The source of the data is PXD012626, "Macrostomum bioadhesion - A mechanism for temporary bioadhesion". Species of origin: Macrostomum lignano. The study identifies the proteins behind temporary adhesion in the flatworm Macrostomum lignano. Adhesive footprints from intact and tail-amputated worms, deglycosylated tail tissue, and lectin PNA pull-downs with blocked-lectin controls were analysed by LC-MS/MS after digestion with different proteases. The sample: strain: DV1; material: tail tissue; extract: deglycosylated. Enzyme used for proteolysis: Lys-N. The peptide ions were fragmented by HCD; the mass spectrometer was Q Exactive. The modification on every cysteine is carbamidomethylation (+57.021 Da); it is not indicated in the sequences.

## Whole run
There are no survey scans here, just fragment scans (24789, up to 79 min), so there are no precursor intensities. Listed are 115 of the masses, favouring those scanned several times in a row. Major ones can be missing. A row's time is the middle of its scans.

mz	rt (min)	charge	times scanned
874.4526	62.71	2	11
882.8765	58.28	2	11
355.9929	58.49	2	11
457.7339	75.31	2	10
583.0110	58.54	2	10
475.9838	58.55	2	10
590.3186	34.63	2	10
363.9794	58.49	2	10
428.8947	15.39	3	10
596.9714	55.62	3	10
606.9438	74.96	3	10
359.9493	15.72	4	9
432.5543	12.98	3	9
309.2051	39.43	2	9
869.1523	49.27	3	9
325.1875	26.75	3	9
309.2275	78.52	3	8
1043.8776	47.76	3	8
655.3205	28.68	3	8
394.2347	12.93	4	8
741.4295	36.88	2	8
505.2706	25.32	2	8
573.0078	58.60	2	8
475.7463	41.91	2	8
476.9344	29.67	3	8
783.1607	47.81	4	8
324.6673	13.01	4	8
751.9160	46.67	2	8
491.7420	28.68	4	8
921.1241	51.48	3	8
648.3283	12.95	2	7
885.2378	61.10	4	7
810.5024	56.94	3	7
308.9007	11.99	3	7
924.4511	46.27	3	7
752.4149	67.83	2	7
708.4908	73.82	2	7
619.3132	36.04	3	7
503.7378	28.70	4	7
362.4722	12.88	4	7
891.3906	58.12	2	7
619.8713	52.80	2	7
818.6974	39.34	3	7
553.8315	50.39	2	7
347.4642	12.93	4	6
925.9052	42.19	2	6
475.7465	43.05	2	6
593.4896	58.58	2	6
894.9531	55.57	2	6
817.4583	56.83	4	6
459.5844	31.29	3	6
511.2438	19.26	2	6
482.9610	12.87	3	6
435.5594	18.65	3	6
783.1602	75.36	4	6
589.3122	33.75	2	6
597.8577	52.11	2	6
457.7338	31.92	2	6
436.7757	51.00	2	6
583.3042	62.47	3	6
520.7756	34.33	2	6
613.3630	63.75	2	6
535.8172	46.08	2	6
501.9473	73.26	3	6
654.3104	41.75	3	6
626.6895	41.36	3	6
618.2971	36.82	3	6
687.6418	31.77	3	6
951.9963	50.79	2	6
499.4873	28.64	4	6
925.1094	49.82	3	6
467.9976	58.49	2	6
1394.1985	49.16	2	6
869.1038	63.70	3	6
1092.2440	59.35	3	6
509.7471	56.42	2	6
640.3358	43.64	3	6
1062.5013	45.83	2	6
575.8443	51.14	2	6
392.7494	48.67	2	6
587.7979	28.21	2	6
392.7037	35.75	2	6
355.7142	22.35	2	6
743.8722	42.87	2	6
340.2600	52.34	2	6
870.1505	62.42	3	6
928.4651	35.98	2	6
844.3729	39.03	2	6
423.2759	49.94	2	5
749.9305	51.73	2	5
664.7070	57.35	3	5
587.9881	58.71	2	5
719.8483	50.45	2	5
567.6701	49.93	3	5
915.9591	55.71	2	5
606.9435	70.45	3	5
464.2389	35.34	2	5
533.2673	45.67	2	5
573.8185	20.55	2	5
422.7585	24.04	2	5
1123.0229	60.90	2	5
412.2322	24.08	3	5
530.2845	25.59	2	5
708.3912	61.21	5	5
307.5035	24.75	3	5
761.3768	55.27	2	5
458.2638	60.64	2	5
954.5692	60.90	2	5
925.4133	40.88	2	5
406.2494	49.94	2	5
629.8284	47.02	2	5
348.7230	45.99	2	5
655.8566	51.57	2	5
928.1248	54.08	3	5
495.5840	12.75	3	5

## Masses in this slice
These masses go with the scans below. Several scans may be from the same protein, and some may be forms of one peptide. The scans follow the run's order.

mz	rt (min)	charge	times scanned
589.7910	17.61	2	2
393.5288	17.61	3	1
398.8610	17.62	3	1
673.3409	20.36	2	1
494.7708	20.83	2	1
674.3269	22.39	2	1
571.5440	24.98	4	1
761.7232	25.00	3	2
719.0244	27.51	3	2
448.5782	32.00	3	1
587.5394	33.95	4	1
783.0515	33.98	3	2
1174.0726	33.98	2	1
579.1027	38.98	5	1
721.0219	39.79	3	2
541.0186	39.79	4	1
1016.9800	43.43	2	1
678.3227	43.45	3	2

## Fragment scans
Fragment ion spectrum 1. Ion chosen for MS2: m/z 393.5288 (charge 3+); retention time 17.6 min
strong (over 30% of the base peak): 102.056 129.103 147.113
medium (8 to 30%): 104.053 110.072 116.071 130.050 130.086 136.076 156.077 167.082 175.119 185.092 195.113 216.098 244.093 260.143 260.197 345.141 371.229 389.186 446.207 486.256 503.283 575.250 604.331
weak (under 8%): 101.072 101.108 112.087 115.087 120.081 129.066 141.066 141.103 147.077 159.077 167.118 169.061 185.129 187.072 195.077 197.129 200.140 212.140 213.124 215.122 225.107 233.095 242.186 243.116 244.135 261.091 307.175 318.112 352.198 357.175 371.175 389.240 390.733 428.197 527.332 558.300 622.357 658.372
Marked peaks: 129.103: y1-H2O, 102.056: immonium E, 147.113: y1, 130.086: y1-NH3, 260.197: y2, 371.229: y3-H2O, 503.283: y4, 604.331: y5, 446.207: b4, 486.256: y4-NH3, 345.141: int(ETN), 104.053: immonium M, 389.186: b3, 260.143: b2, 575.250: b5, 389.240: y3, 371.175: b3-H2O, 243.116: b2-NH3, 428.197: b4-H2O, 101.108: a1, 318.112: int(MEG), 357.175: int(NEL), 242.186: y2-H2O
Proposed sequence: KMEGETNELK - confident, 99%
Protein: Myosin heavy chain (BOX15_Mlig030327g1, A0A267EE99)

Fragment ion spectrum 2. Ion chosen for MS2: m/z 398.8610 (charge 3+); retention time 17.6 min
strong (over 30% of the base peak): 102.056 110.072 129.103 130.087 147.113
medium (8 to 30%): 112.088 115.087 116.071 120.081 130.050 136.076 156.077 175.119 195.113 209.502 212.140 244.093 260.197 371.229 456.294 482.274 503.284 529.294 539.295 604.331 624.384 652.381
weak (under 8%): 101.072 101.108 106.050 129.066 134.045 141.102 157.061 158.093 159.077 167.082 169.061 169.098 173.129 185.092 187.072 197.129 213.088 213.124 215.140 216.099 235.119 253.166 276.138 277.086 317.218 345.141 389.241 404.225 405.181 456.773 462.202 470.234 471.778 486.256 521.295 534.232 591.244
Against scan 1, this peptide measures about 16.00 Da heavier. Recurring here: scan 1's y1, y2, y3, y4 and y5. Shifted by that mass: scan 1's b2 to 276.138, b3 to 405.181, b4 to 462.202, b5 to 591.244.
Marked peaks: 129.103: y1-H2O, 147.113: y1, 130.087: y1-NH3, 102.056: immonium E, 260.197: y2, 212.140: b2-CH4SO, 503.284: y4, 371.229: y3-H2O, 604.331: y5, 486.256: y4-NH3, 276.138: b2, 345.141: int(ETN), 462.202: b4, 389.241: y3, 591.244: b5, 101.108: a1, 405.181: b3
Proposed sequence: KM(ox)EGETNELK - confident, 99%
Protein: Myosin heavy chain (BOX15_Mlig030327g1, A0A267EE99)

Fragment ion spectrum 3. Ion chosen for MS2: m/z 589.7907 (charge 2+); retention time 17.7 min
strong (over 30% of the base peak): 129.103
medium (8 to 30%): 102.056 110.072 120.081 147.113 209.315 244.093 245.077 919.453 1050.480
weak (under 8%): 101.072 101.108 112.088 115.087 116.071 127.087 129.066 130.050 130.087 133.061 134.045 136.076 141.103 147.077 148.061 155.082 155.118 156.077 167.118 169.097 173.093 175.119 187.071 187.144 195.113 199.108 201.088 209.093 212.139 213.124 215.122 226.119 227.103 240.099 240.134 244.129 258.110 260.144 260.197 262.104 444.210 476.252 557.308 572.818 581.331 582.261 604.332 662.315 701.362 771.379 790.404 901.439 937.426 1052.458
Same neutral mass as scan 1, in a different charge state and at about the same time. Recurring here: that scan's b2, y1, y2 and y5.
Marked peaks: 129.103: y1-H2O, 102.056: immonium E, 1050.480: y9, 147.113: y1, 101.108: a1, 790.404: y7, 130.087: y1-NH3, 260.197: y2, 604.332: y5, 260.144: b2
Proposed sequence: KMEGETNELK - confident, 99%
Protein: Myosin heavy chain (BOX15_Mlig030327g1, A0A267EE99)

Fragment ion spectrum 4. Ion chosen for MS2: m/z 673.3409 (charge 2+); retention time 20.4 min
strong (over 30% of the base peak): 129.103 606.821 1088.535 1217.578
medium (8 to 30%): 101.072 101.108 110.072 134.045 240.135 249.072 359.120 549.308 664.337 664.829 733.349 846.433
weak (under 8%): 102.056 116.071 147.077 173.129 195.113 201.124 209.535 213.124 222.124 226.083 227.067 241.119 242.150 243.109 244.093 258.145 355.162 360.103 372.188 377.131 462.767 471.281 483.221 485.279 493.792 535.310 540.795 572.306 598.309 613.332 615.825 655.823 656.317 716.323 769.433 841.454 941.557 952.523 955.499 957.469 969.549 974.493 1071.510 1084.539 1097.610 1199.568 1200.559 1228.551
Marked peaks: 1088.535: y9, 606.821: b10^2+, 1217.578: y10, 664.829: precursor-NH3^2+, 240.135: b2-H2O, 733.349: y6, 549.308: b9^2+, 846.433: y7, 134.045: y1, 249.072: y2, 101.072: immonium Q, 664.337: precursor-H2O^2+, 359.120: y3-H2O, 101.108: a1, 969.549: b8, 485.279: b8^2+, 598.309: b10-NH3^2+, 258.145: b2, 974.493: y8, 244.093: int(EN), 540.795: b9-NH3^2+, 377.131: y3, 1071.510: y9-NH3, 241.119: b2-NH3, 1200.559: y10-NH3, 1199.568: y10-H2O, 483.221: b4-NH3, 102.056: immonium E, 941.557: a8, 372.188: b3, 769.433: b6, 355.162: b3-NH3, 952.523: b8-NH3, 201.124: int(SL), 1097.610: b9, 242.150: int(QI), 957.469: y8-NH3, 243.109: int(NQ), 716.323: y6-NH3, 360.103: y3-NH3, 613.332: b5, 226.083: int(EN-H2O), 173.129: int(SL-CO)
Proposed sequence: KENQIRSLQDD - confident, 99%
Protein: Myosin heavy chain (BOX15_Mlig030327g1, A0A267EE99)

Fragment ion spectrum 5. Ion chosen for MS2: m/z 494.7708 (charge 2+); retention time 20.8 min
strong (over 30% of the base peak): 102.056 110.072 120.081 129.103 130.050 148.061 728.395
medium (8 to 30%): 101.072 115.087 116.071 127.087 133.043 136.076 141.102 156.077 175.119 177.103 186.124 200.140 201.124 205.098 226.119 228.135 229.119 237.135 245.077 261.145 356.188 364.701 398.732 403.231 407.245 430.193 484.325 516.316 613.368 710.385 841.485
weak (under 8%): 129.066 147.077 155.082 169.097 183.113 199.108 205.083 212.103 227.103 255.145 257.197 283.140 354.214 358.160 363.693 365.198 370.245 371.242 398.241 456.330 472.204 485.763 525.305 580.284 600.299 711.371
Marked peaks: 148.061: y1, 102.056: immonium E, 130.050: y1-H2O, 728.395: b6, 364.701: b6^2+, 261.145: y2, 613.368: b5, 356.188: b6-NH3^2+, 841.485: b7, 484.325: b4, 710.385: b6-H2O, 257.197: b2, 711.371: b6-NH3, 485.763: precursor-H2O^2+, 354.214: b3-NH3, 456.330: a4, 472.204: int(NIED), 371.242: b3, 358.160: y3-H2O
Proposed sequence: KKNIEDLE - fairly confident, 95%
Protein: Myosin heavy chain (BOX15_Mlig030327g1, A0A267EE99)

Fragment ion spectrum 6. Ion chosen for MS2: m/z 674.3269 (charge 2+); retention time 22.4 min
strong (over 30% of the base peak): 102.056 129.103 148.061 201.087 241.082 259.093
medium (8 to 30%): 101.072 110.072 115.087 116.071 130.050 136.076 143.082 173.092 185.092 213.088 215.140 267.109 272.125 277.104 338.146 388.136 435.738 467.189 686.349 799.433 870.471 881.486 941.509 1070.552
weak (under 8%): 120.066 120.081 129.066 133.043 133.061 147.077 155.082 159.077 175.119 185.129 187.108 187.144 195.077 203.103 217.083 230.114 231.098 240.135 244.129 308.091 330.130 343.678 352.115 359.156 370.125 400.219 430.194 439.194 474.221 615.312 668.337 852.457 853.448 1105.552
Marked peaks: 259.093: y2-H2O, 148.061: y1, 102.056: immonium E, 799.433: b7, 870.471: b8, 130.050: y1-H2O, 686.349: b6, 941.509: b9, 277.104: y2, 435.738: b8^2+, 272.125: int(AAE), 101.072: immonium Q, 388.136: y3-H2O, 1070.552: b10, 330.130: int(AEE), 615.312: b5, 400.219: b7^2+, 240.135: b2-NH3, 430.194: int(TQEA), 343.678: b6^2+, 668.337: b6-H2O, 359.156: int(TQE), 853.448: b8-NH3, 852.457: b8-H2O
Proposed sequence: KQTQEALAAEEE at M+1 - confident, 99%
Protein: Myosin heavy chain (BOX15_Mlig030327g1, A0A267EE99)

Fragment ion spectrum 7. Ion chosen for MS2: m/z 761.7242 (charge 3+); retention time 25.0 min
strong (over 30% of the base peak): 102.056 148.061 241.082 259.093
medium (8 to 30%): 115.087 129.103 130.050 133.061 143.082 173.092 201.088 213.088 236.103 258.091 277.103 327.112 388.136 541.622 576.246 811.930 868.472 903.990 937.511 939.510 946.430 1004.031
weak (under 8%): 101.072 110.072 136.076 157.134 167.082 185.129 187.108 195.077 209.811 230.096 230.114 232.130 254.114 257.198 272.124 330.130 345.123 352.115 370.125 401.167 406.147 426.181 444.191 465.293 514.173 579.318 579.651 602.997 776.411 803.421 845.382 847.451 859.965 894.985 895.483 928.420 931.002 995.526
Marked peaks: 259.093: y2-H2O, 148.061: y1, 102.056: immonium E, 130.050: y1-H2O, 129.103: b2^2+, 201.088: int(EA), 811.930: b14^2+, 903.990: b16^2+, 868.472: b15^2+, 277.103: y2, 939.510: b17^2+, 1004.031: b18^2+, 143.082: int(AA), 388.136: y3-H2O, 173.092: int(EA-CO), 937.511: b8, 115.087: int(AA-CO), 330.130: int(AEE), 895.483: b16-NH3^2+, 230.114: int(QT), 185.129: int(AL), 803.421: b14-NH3^2+, 776.411: b13^2+, 931.002: b17-NH3^2+, 272.124: int(AAE), 110.072: immonium H, 859.965: b15-NH3^2+, 254.114: int(AAE-H2O), 465.293: b4, 894.985: b16-H2O^2+, 995.526: b18-NH3^2+, 157.134: int(AL-CO), 257.198: b2, 401.167: int(AAEE), 406.147: y3, 101.072: immonium Q
Proposed sequence: KKAHEETIKQTQEALAAEEE - confident, 99%
Protein: Myosin heavy chain (BOX15_Mlig030327g1, A0A267EE99)

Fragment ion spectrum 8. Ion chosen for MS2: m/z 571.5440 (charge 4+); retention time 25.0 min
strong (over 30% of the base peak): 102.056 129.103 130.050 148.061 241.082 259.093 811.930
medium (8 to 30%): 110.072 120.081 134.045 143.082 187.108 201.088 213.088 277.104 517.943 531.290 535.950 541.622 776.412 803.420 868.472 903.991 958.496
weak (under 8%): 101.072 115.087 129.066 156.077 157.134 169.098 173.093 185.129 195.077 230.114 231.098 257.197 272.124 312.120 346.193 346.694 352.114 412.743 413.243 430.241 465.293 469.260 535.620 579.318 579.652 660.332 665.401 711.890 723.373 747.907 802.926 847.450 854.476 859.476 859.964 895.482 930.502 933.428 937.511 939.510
The same neutral mass as scan 7, in a different charge state and at about the same time. Shared peaks include that scan's b8, b13^2+, b14^2+, b15^2+, b16^2+, b17^2+, y1 and y2.
Marked peaks: 102.056: immonium E, 148.061: y1, 259.093: y2-H2O, 130.050: y1-H2O, 811.930: b14^2+, 129.103: b2^2+, 541.622: b14^3+, 201.088: int(EA), 868.472: b15^2+, 903.991: b16^2+, 776.412: b13^2+, 143.082: int(AA), 110.072: immonium H, 803.420: b14-NH3^2+, 213.088: int(ET-H2O), 277.104: y2, 517.943: b13^3+, 185.129: int(AL), 230.114: int(QT), 173.093: int(EA-CO), 937.511: b8, 802.926: b14-H2O^2+, 115.087: int(AA-CO), 157.134: int(AL-CO), 939.510: b17^2+, 859.964: b15-NH3^2+, 579.652: b15^3+ M+1, 101.072: immonium Q, 257.197: b2, 465.293: b4, 469.260: b8^2+, 895.482: b16-NH3^2+, 930.502: b17-H2O^2+, 231.098: int(ET), 272.124: int(AAE), 579.318: b15^3+, 711.890: b12^2+, 723.373: b6
Proposed sequence: KKAHEETIKQTQEALAAEEE - confident, 99%
Protein: Myosin heavy chain (BOX15_Mlig030327g1, A0A267EE99)

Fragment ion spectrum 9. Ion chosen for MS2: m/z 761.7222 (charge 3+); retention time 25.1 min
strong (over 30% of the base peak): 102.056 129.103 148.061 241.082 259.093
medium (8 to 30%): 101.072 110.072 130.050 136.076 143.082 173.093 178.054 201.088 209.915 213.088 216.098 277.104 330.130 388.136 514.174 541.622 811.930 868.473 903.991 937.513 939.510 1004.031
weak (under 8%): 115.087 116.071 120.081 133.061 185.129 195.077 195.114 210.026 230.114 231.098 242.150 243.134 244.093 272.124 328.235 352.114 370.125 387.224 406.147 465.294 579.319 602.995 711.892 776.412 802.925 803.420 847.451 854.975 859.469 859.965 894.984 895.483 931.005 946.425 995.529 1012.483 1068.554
The same neutral mass as scan 8, at another charge and at about the same time. The peaks in common include scan 8's b12^2+, b13^2+, b14^2+, b15^2+, b16^2+, b17^2+, y1 and y2.
Marked peaks: 259.093: y2-H2O, 148.061: y1, 102.056: immonium E, 129.103: b2^2+, 811.930: b14^2+, 903.991: b16^2+, 130.050: y1-H2O, 201.088: int(EA), 939.510: b17^2+, 868.473: b15^2+, 277.104: y2, 1004.031: b18^2+, 213.088: int(ET-H2O), 937.513: b8, 110.072: immonium H, 330.130: int(AEE), 143.082: int(AA), 173.093: int(EA-CO), 101.072: immonium Q, 388.136: y3-H2O, 776.412: b13^2+, 895.483: b16-NH3^2+, 230.114: int(QT), 231.098: int(ET), 272.124: int(AAE), 115.087: int(AA-CO), 803.420: b14-NH3^2+, 859.965: b15-NH3^2+, 185.129: int(AL), 894.984: b16-H2O^2+, 406.147: y3, 711.892: b12^2+, 931.005: b17-NH3^2+, 465.294: b4, 328.235: b3, 802.925: b14-H2O^2+, 859.469: b15-H2O^2+, 1068.554: b19^2+
Proposed sequence: KKAHEETIKQTQEALAAEEE - confident, 99%
Protein: Myosin heavy chain (BOX15_Mlig030327g1, A0A267EE99)

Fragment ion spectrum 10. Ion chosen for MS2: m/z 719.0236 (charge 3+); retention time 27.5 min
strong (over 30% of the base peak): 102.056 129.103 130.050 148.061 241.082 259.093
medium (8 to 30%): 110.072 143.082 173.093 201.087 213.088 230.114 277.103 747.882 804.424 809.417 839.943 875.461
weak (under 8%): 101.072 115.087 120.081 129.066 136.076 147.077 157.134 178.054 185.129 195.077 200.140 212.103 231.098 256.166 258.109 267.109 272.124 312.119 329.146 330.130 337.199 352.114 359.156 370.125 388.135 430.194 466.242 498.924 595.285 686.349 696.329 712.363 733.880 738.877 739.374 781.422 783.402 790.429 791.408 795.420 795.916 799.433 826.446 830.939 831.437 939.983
Relative to scan 9, this peptide measures about 128.10 Da lighter. Recurring here: that scan's y1 and y2. Moved by the same mass, divided by the ion's charge: that scan's b3 to 200.140 (b2 here), b4 to 337.199 (b3 here), b8 to 809.417 (b7 here), b13^2+ to 712.363 (b12^2+ here), b14^2+ to 747.882 (b13^2+ here).
Marked peaks: 259.093: y2-H2O, 148.061: y1, 102.056: immonium E, 130.050: y1-H2O, 201.087: int(EA), 747.882: b13^2+, 277.103: y2, 809.417: b7, 804.424: b14^2+, 839.943: b15^2+, 213.088: int(ET-H2O), 110.072: immonium H, 875.461: b16^2+, 230.114: int(QT), 143.082: int(AA), 173.093: int(EA-CO), 388.135: y3-H2O, 739.374: b13-NH3^2+, 712.363: b12^2+, 330.130: int(AEE), 337.199: b3, 272.124: int(AAE), 595.285: b5, 185.129: int(AL), 231.098: int(ET), 115.087: int(AA-CO), 101.072: immonium Q, 738.877: b13-H2O^2+, 466.242: b4, 329.146: int(QEA), 939.983: b17^2+, 200.140: b2, 831.437: b15-NH3^2+, 359.156: int(TQE), 791.408: b7-H2O, 258.109: int(QE), 312.119: int(AEE-H2O), 696.329: b6, 430.194: int(TQEA), 795.916: b14-NH3^2+, 256.166: int(ALA), 212.103: int(QT-H2O), 795.420: b14-H2O^2+, 157.134: int(AL-CO), 781.422: a7, 830.939: b15-H2O^2+, 267.109: int(HE)
Proposed sequence: KAHEETIKQTQEALAAEEE - confident, 99%
Protein: Myosin heavy chain (BOX15_Mlig030327g1, A0A267EE99)

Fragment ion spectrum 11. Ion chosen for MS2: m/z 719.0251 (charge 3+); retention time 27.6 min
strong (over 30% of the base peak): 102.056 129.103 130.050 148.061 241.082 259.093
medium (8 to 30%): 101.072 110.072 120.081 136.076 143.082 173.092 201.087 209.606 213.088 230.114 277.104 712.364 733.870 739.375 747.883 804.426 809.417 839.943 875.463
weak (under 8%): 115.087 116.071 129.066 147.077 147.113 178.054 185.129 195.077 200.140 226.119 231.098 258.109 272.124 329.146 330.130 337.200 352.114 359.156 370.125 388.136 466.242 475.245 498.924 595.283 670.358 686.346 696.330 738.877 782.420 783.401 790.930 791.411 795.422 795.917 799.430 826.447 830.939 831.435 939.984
The same precursor as scan 10 and at about the same time. Recurring here: that scan's b12^2+, b13^2+, b14^2+, b15^2+, b16^2+, b17^2+, y1 and y2.
Marked peaks: 259.093: y2-H2O, 148.061: y1, 102.056: immonium E, 130.050: y1-H2O, 747.883: b13^2+, 201.087: int(EA), 839.943: b15^2+, 804.426: b14^2+, 277.104: y2, 809.417: b7, 110.072: immonium H, 213.088: int(ET-H2O), 875.463: b16^2+, 173.092: int(EA-CO), 712.364: b12^2+, 230.114: int(QT), 739.375: b13-NH3^2+, 143.082: int(AA), 101.072: immonium Q, 115.087: int(AA-CO), 388.136: y3-H2O, 330.130: int(AEE), 831.435: b15-NH3^2+, 791.411: b7-H2O, 595.283: b5, 231.098: int(ET), 337.200: b3, 830.939: b15-H2O^2+, 272.124: int(AAE), 185.129: int(AL), 795.917: b14-NH3^2+, 939.984: b17^2+, 696.330: b6, 258.109: int(QE), 200.140: b2, 738.877: b13-H2O^2+, 466.242: b4, 329.146: int(QEA), 795.422: b14-H2O^2+, 359.156: int(TQE)
Proposed sequence: KAHEETIKQTQEALAAEEE - confident, 99%
Protein: Myosin heavy chain (BOX15_Mlig030327g1, A0A267EE99)

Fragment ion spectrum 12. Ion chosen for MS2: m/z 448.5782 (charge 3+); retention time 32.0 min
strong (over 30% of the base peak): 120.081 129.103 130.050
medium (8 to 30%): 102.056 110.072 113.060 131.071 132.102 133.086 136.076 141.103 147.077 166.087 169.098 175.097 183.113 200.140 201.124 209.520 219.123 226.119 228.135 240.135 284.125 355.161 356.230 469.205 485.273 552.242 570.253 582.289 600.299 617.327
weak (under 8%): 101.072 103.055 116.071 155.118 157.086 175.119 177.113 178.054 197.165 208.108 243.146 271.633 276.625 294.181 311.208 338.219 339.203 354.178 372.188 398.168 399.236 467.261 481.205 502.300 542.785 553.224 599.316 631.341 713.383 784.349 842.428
Marked peaks: 130.050: y1-NH3, 600.299: b5, 102.056: immonium E, 147.077: y1, 356.230: b3, 226.119: b2-NH3, 485.273: b4, 582.289: b5-H2O, 502.300: y4, 243.146: b2, 631.341: y5, 101.072: immonium Q, 842.428: b7, 467.261: b4-H2O, 339.203: b3-NH3, 372.188: int(EKN), 354.178: int(EKN-H2O), 713.383: b6, 338.219: b3-H2O, 542.785: b9^2+
Proposed sequence: KNIEDLEKNLQ - confident, 99%
Protein: Myosin heavy chain (BOX15_Mlig030327g1, A0A267EE99)

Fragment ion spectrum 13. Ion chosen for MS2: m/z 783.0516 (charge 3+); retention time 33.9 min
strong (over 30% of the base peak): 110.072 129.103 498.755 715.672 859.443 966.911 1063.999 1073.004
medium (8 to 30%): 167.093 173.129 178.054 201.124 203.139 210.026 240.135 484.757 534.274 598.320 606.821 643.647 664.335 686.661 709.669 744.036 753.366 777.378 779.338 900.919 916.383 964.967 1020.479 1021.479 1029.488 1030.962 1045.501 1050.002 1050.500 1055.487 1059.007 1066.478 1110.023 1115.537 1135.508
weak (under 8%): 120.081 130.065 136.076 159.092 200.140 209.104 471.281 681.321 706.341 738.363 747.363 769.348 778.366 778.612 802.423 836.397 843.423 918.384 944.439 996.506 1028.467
Marked peaks: 1063.999: b18-H2O^2+, 1073.004: b18^2+, 1045.501: y18^2+, 1110.023: y19^2+, 203.139: y2, 1029.488: b17^2+, 964.967: b16^2+, 240.135: b2-H2O, 664.335: b11^2+, 777.378: precursor-NH3^3+, 1021.479: y9 M+1, 606.821: b10^2+, 1020.479: y9, 1135.508: y10, 843.423: b14^2+
Proposed sequence: KENQIRSLQDDMARQDESIA - fairly confident, 90%
Protein: Myosin heavy chain (BOX15_Mlig030327g1, A0A267EE99)

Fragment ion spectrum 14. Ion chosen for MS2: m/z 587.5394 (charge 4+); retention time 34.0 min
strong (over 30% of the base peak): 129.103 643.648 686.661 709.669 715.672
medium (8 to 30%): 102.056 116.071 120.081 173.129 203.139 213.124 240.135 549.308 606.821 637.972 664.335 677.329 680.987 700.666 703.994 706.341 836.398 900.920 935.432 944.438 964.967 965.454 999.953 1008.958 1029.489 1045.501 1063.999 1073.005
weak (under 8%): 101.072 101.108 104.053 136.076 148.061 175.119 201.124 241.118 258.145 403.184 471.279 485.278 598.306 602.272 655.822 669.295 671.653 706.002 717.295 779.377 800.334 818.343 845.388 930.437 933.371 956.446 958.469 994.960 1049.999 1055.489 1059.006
Same neutral mass as scan 13, in a different charge state and at about the same time. Shared peaks include scan 13's b10^2+, b11^2+, b16^2+, b17^2+, b18^2+, y2 and y18^2+.
Marked peaks: 686.661: b17^3+, 715.672: b18^3+, 643.648: b16^3+, 664.335: b11^2+, 1063.999: b18-H2O^2+, 1029.489: b17^2+, 240.135: b2-H2O, 1045.501: y18^2+, 203.139: y2, 606.821: b10^2+, 1073.005: b18^2+, 173.129: int(SL-CO), 964.967: b16^2+, 102.056: immonium E, 549.308: b9^2+, 485.278: b8^2+, 104.053: immonium M, 101.108: a1, 201.124: int(SL), 655.822: b11-NH3^2+, 101.072: immonium Q, 241.118: b2-NH3, 258.145: b2, 956.446: b16-NH3^2+, 598.306: b10-NH3^2+
Proposed sequence: KENQIRSLQDDMARQDESIA - fairly confident, 90%
Protein: Myosin heavy chain (BOX15_Mlig030327g1, A0A267EE99)

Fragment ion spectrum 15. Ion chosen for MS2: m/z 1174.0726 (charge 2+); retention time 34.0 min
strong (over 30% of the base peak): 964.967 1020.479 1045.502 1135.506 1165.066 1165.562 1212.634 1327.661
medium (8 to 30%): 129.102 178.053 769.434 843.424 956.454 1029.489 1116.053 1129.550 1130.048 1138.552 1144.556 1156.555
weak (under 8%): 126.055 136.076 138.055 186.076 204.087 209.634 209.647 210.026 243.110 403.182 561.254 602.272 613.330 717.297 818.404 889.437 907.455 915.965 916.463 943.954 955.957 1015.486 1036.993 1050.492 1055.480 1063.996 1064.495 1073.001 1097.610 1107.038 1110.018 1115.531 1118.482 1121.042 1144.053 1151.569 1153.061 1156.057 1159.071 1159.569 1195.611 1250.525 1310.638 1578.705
The same neutral mass as scan 14, at another charge and at about the same time. Recurring here: that scan's b16^2+, b17^2+, b18^2+ and y18^2+.
Marked peaks: 1165.562: precursor-NH3^2+, 964.967: b16^2+, 1020.479: y9, 1212.634: b10, 1135.506: y10, 1327.661: b11, 1165.066: precursor-H2O^2+, 1045.502: y18^2+, 1029.489: b17^2+, 1130.048: b19^2+ M+1, 956.454: b16-NH3^2+, 843.424: b14^2+, 769.434: b6, 1129.550: b19^2+, 1064.495: b18-NH3^2+, 1578.705: y14, 1097.610: b9, 1036.993: y18-NH3^2+, 907.455: b15^2+, 1073.001: b18^2+, 1121.042: b19-NH3^2+, 1310.638: b11-NH3, 889.437: y8, 1250.525: y11, 1110.018: y19^2+, 818.404: y7, 613.330: b5, 243.110: int(NQ), 1063.996: b18-H2O^2+, 1195.611: b10-NH3, 955.957: b16-H2O^2+, 1118.482: y10-NH3
Proposed sequence: KENQIRSLQDDMARQDESIA - confident, 99%
Protein: Myosin heavy chain (BOX15_Mlig030327g1, A0A267EE99)

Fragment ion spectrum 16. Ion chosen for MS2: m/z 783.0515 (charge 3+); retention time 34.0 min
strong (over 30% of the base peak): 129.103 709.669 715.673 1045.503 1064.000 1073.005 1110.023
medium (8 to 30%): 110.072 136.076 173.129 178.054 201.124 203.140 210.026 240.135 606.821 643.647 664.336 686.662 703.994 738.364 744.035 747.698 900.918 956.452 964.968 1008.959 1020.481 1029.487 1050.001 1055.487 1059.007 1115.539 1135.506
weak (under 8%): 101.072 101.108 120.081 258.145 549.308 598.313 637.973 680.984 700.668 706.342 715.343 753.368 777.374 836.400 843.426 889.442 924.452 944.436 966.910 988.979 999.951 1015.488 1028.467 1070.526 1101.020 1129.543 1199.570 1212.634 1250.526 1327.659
The same precursor as scan 13 and at about the same time. Recurring here: scan 13's b16^2+, b17^2+, b18^2+, y2, y9, y10, y18^2+ and y19^2+.
Marked peaks: 1064.000: b18-H2O^2+, 1073.005: b18^2+, 1110.023: y19^2+, 1045.503: y18^2+, 1029.487: b17^2+, 964.968: b16^2+, 203.140: y2, 173.129: int(SL-CO), 240.135: b2-H2O, 664.336: b11^2+, 1020.481: y9, 606.821: b10^2+, 201.124: int(SL), 1135.506: y10, 956.452: b16-NH3^2+, 777.374: precursor-NH3^3+, 924.452: y16^2+, 1212.634: b10, 598.313: b10-NH3^2+, 1129.543: b19^2+, 258.145: b2, 1327.659: b11, 101.108: a1, 1101.020: y19-H2O^2+, 101.072: immonium Q, 549.308: b9^2+, 889.442: y8, 1250.526: y11, 843.426: b14^2+
Proposed sequence: KENQIRSLQDDMARQDESIA - confident, 99%
Protein: Myosin heavy chain (BOX15_Mlig030327g1, A0A267EE99)

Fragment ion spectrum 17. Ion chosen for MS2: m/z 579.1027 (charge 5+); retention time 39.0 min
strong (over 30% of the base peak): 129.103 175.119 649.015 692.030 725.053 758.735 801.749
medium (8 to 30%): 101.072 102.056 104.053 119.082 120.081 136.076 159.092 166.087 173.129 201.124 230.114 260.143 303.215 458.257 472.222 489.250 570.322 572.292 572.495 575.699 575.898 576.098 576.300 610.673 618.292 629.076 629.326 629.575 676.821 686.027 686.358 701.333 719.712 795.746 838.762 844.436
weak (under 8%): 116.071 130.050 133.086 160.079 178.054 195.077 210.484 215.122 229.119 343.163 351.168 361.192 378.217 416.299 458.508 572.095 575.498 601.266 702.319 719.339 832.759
Marked peaks: 692.030: y16^3+, 725.053: y17^3+, 758.735: y18^3+, 801.749: y19^3+, 649.015: y15^3+, 175.119: y1, 102.056: immonium E, 610.673: y14^3+, 575.898: precursor-NH3^5+ M+1, 576.098: precursor-NH3^5+ M+2, 618.292: b5, 575.699: precursor-NH3^5+, 230.114: int(TQ), 201.124: int(TV), 104.053: immonium M, 173.129: int(TV-CO), 101.072: immonium Q, 489.250: b4, 260.143: b2, 472.222: b4-NH3, 303.215: y2, 844.436: b14^2+, 701.333: b6-H2O, 576.300: precursor-NH3^5+ M+3, 416.299: y3, 601.266: b5-NH3, 351.168: b6-H2O^2+, 575.498: precursor-H2O^5+, 719.339: b6, 361.192: b3, 702.319: b6-NH3, 229.119: int(VE)
Proposed sequence: KMTQETVEDLERVKRDMEEQIKR - confident, 99%
Protein: Myosin heavy chain (BOX15_Mlig030327g1, A0A267EE99)

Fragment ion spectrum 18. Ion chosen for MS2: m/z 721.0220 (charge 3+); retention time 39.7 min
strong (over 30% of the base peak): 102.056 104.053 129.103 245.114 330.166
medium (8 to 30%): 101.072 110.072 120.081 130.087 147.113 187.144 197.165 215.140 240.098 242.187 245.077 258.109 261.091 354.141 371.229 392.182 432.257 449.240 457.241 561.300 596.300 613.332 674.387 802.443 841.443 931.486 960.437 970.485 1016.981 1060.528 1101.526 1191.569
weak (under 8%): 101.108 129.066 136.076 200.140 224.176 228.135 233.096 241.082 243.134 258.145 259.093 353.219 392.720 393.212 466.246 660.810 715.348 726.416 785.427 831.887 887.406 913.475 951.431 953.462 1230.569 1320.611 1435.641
Marked peaks: 129.103: y1-H2O, 102.056: immonium E, 104.053: immonium M, 674.387: y5, 931.486: y7, 970.485: b8, 802.443: y6, 561.300: y4, 215.140: int(LE-CO), 432.257: y3, 1060.528: y8, 841.443: b7, 101.072: immonium Q, 245.077: int(DE), 240.098: int(EQ-H2O), 1101.526: b9, 960.437: y15^2+, 596.300: b5-NH3, 457.241: y7-H2O^2+, 242.187: b2, 147.113: y1, 258.109: int(EQ), 130.087: y1-NH3, 1016.981: y16^2+, 261.091: int(EM), 371.229: b3, 613.332: b5, 1191.569: y9, 241.082: int(EE-H2O), 726.416: b6, 466.246: y7^2+, 887.406: y14-NH3^2+, 101.108: a1, 353.219: b3-H2O, 715.348: precursor-NH3^3+, 1435.641: y11, 393.212: y6-NH3^2+, 1230.569: b10, 913.475: y7-H2O, 951.431: y15-H2O^2+, 831.887: y13^2+, 233.096: int(EM-CO), 224.176: b2-H2O, 953.462: b8-NH3, 392.720: y6-H2O^2+, 243.134: int(LE), 259.093: int(EE), 258.145: y2-H2O, 660.810: y10^2+, 228.135: int(NL), 200.140: int(NL-CO), 1320.611: y10
Proposed sequence: KLEQNLDEMEEQLEREK - confident, 99%
Protein: Myosin heavy chain (BOX15_Mlig030327g1, A0A267EE99)

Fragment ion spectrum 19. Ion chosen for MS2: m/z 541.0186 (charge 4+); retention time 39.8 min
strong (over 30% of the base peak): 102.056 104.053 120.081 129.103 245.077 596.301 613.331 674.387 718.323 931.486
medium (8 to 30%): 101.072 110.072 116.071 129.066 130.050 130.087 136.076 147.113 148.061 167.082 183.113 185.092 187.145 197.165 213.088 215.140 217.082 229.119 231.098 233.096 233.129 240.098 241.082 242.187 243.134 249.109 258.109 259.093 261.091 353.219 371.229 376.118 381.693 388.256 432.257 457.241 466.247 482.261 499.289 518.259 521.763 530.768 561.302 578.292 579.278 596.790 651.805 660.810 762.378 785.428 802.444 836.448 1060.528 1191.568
Same neutral mass as scan 18, at another charge and at about the same time. The peaks in common include scan 18's y4, y5, y6, y7, y7^2+, y8, y9 and y10^2+.
Marked peaks: 129.103: y1-H2O, 596.301: b5-NH3, 718.323: y11^2+, 102.056: immonium E, 245.077: int(DE), 613.331: b5, 674.387: y5, 931.486: y7, 104.053: immonium M, 651.805: y10-H2O^2+, 530.768: y8^2+, 432.257: y3, 561.302: y4, 802.444: y6, 660.810: y10^2+, 1060.528: y8, 217.082: int(DE-CO), 261.091: int(EM), 233.096: int(EM-CO), 371.229: b3, 242.187: b2, 521.763: y8-H2O^2+, 499.289: b4, 241.082: int(EE-H2O), 101.072: immonium Q, 258.109: int(EQ), 240.098: int(EQ-H2O), 457.241: y7-H2O^2+, 466.247: y7^2+, 482.261: b4-NH3, 147.113: y1, 353.219: b3-H2O, 231.098: int(EE-CO), 215.140: int(LE-CO), 259.093: int(EE), 243.134: int(LE), 229.119: int(LD), 130.087: y1-NH3, 1191.568: y9, 376.118: int(DEM)
Proposed sequence: KLEQNLDEMEEQLEREK - confident, 99%
Protein: Myosin heavy chain (BOX15_Mlig030327g1, A0A267EE99)

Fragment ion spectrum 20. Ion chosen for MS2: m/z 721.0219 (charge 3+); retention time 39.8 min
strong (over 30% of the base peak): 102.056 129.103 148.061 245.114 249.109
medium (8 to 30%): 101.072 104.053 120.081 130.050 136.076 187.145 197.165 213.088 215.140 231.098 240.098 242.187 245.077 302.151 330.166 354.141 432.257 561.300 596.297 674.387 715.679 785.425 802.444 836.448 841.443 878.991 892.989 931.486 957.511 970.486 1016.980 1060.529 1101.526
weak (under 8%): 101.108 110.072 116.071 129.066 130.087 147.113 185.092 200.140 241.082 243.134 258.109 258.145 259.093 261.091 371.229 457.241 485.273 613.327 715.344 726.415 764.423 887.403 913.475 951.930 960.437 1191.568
The same precursor as scan 18 and at about the same time. Recurring here: that scan's y4, y5, y6, y7, y8, y9, y15^2+ and y16^2+.
Marked peaks: 129.103: y1-H2O, 102.056: immonium E, 104.053: immonium M, 674.387: y5, 970.486: b8, 561.300: y4, 931.486: y7, 802.444: y6, 1060.529: y8, 432.257: y3, 841.443: b7, 101.072: immonium Q, 242.187: b2, 715.679: precursor-NH3^3+ M+1, 1016.980: y16^2+, 1101.526: b9, 147.113: y1, 258.145: y2-H2O, 960.437: y15^2+, 130.087: y1-NH3, 1191.568: y9, 371.229: b3, 913.475: y7-H2O, 101.108: a1, 726.415: b6, 951.930: y15-NH3^2+, 457.241: y7-H2O^2+, 715.344: precursor-NH3^3+, 613.327: b5, 887.403: y14-NH3^2+
Proposed sequence: KLEQNLDEMEEQLEREK - confident, 99%
Protein: Myosin heavy chain (BOX15_Mlig030327g1, A0A267EE99)

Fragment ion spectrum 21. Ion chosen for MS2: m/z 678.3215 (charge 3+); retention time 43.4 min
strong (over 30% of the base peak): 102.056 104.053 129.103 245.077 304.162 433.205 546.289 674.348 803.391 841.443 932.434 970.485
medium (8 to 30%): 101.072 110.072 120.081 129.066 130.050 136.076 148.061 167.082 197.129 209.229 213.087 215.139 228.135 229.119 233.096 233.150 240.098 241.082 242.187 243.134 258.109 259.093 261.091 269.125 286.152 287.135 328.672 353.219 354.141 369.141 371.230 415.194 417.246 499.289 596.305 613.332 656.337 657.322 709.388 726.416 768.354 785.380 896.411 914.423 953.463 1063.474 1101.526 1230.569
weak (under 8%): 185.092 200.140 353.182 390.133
Compared with scan 20, the neutral mass is about 128.10 Da lighter. The peaks in common include that scan's b2, b3, b5, b6, b7, b8 and b9. Moved by the same mass: scan 20's y3 to 304.162 (y2 here), y4 to 433.205 (y3 here), y5 to 546.289 (y4 here), y6 to 674.348 (y5 here), y7 to 803.391 (y6 here).
Marked peaks: 546.289: y4, 102.056: immonium E, 433.205: y3, 104.053: immonium M, 803.391: y6, 304.162: y2, 674.348: y5, 970.485: b8, 932.434: y7, 841.443: b7, 245.077: int(DE), 240.098: int(EQ-H2O), 657.322: y5-NH3, 241.082: int(EE-H2O), 261.091: int(EM), 785.380: y6-H2O, 596.305: b5-NH3, 613.332: b5, 726.416: b6, 1101.526: b9, 101.072: immonium Q, 656.337: y5-H2O, 148.061: y1, 1063.474: y8, 258.109: int(EQ), 914.423: y7-H2O, 259.093: int(EE), 371.230: b3, 233.096: int(EM-CO), 287.135: y2-NH3, 415.194: y3-H2O, 130.050: y1-H2O, 328.672: y5-H2O^2+, 1230.569: b10, 286.152: y2-H2O, 242.187: b2, 499.289: b4, 243.134: int(LE), 709.388: b6-NH3, 953.463: b8-NH3, 228.135: int(NL), 215.139: int(LE-CO), 229.119: int(LD), 353.219: b3-H2O, 390.133: int(EME), 200.140: int(NL-CO)
Proposed sequence: KLEQNLDEMEEQLERE - confident, 99%
Protein: Myosin heavy chain (BOX15_Mlig030327g1, A0A267EE99)

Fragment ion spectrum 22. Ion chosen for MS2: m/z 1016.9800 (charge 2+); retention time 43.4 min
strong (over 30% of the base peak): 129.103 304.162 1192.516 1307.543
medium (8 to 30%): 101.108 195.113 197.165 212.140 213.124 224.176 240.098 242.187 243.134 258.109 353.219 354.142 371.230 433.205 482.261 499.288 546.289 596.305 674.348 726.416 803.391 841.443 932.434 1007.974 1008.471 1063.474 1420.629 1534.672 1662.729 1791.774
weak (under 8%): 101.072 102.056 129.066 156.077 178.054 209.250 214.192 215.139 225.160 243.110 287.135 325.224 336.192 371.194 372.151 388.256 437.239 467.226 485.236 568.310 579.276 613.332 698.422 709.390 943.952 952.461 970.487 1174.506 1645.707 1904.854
Same neutral mass as scan 21, in a different charge state and at about the same time. The peaks in common include that scan's b8, y2, y3, y4, y5, y6, y7 and y8.
Marked peaks: 1307.543: y10, 304.162: y2, 1192.516: y9, 371.230: b3, 1063.474: y8, 1008.471: precursor-NH3^2+, 353.219: b3-H2O, 674.348: y5, 803.391: y6, 932.434: y7, 242.187: b2, 1534.672: y12, 433.205: y3, 1420.629: y11, 546.289: y4, 596.305: b5-NH3, 841.443: b7, 258.109: int(EQ), 354.142: int(EQN-H2O), 240.098: int(EQ-H2O), 101.108: a1, 224.176: b2-H2O, 726.416: b6, 482.261: b4-NH3, 1791.774: y14, 1662.729: y13, 243.134: int(LE), 1007.974: precursor-H2O^2+, 499.288: b4, 225.160: b2-NH3, 101.072: immonium Q, 709.390: b6-NH3, 1645.707: y13-NH3, 372.151: int(EQN), 287.135: y2-NH3, 1174.506: y9-H2O, 698.422: a6, 485.236: int(LEQN), 102.056: immonium E, 371.194: int(LEQ), 613.332: b5, 214.192: a2, 215.139: int(LE-CO), 243.110: int(QN), 970.487: b8, 1904.854: y15
Proposed sequence: KLEQNLDEMEEQLERE - confident, 99%
Protein: Myosin heavy chain (BOX15_Mlig030327g1, A0A267EE99)

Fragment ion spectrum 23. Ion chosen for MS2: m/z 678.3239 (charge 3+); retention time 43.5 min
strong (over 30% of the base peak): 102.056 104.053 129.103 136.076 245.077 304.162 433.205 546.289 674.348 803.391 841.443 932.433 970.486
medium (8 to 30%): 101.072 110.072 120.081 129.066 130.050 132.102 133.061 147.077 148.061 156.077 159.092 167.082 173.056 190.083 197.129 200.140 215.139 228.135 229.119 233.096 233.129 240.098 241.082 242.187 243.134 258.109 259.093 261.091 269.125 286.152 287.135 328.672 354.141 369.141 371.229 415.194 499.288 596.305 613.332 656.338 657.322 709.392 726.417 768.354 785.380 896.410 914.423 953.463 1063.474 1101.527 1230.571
The same neutral mass as scan 22, at another charge and at about the same time. Recurring here: that scan's b8, y2, y3, y4, y5, y6, y7 and y8.
Marked peaks: 102.056: immonium E, 104.053: immonium M, 546.289: y4, 433.205: y3, 803.391: y6, 304.162: y2, 674.348: y5, 970.486: b8, 932.433: y7, 841.443: b7, 245.077: int(DE), 241.082: int(EE-H2O), 240.098: int(EQ-H2O), 261.091: int(EM), 657.322: y5-NH3, 785.380: y6-H2O, 613.332: b5, 596.305: b5-NH3, 101.072: immonium Q, 726.417: b6, 656.338: y5-H2O, 148.061: y1, 1101.527: b9, 259.093: int(EE), 233.096: int(EM-CO), 258.109: int(EQ), 371.229: b3, 1063.474: y8, 914.423: y7-H2O, 130.050: y1-H2O, 287.135: y2-NH3, 328.672: y5-H2O^2+, 228.135: int(NL), 415.194: y3-H2O, 243.134: int(LE), 229.119: int(LD), 953.463: b8-NH3, 242.187: b2, 286.152: y2-H2O, 499.288: b4, 215.139: int(LE-CO), 1230.571: b10, 709.392: b6-NH3, 200.140: int(NL-CO)
Proposed sequence: KLEQNLDEMEEQLERE - confident, 99%
Protein: Myosin heavy chain (BOX15_Mlig030327g1, A0A267EE99)

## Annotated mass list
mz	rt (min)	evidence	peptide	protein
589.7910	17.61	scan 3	KMEGETNELK	Myosin heavy chain (A0A267EE99)
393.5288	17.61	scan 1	KMEGETNELK	Myosin heavy chain (A0A267EE99)
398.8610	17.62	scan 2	KM(ox)EGETNELK	Myosin heavy chain (A0A267EE99)
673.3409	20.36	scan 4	KENQIRSLQDD	Myosin heavy chain (A0A267EE99)
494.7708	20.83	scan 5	KKNIEDLE	Myosin heavy chain (A0A267EE99)
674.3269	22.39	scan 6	KQTQEALAAEEE at M+1	Myosin heavy chain (A0A267EE99)
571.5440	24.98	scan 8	KKAHEETIKQTQEALAAEEE	Myosin heavy chain (A0A267EE99)
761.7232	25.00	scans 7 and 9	KKAHEETIKQTQEALAAEEE	Myosin heavy chain (A0A267EE99)
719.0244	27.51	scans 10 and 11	KAHEETIKQTQEALAAEEE	Myosin heavy chain (A0A267EE99)
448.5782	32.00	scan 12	KNIEDLEKNLQ	Myosin heavy chain (A0A267EE99)
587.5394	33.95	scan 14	KENQIRSLQDDMARQDESIA	Myosin heavy chain (A0A267EE99)
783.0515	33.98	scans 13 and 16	KENQIRSLQDDMARQDESIA	Myosin heavy chain (A0A267EE99)
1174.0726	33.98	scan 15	KENQIRSLQDDMARQDESIA	Myosin heavy chain (A0A267EE99)
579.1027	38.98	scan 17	KMTQETVEDLERVKRDMEEQIKR	Myosin heavy chain (A0A267EE99)
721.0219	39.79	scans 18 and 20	KLEQNLDEMEEQLEREK	Myosin heavy chain (A0A267EE99)
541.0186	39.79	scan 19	KLEQNLDEMEEQLEREK	Myosin heavy chain (A0A267EE99)
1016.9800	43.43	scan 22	KLEQNLDEMEEQLERE	Myosin heavy chain (A0A267EE99)
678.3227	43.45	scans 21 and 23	KLEQNLDEMEEQLERE	Myosin heavy chain (A0A267EE99)

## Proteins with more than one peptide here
- Scans 1, 2, 3, 4, 5, 6, 7, 8, 9, 10, 11, 12, 13, 14, 15, 16, 17, 18, 19, 20, 21, 22 and 23: 11 peptides of Myosin heavy chain (BOX15_Mlig030327g1, A0A267EE99). These scans cover residues 939-959, 968-987, 993-1012, 1023-1039 and 1057-1079 of its 1943 residues.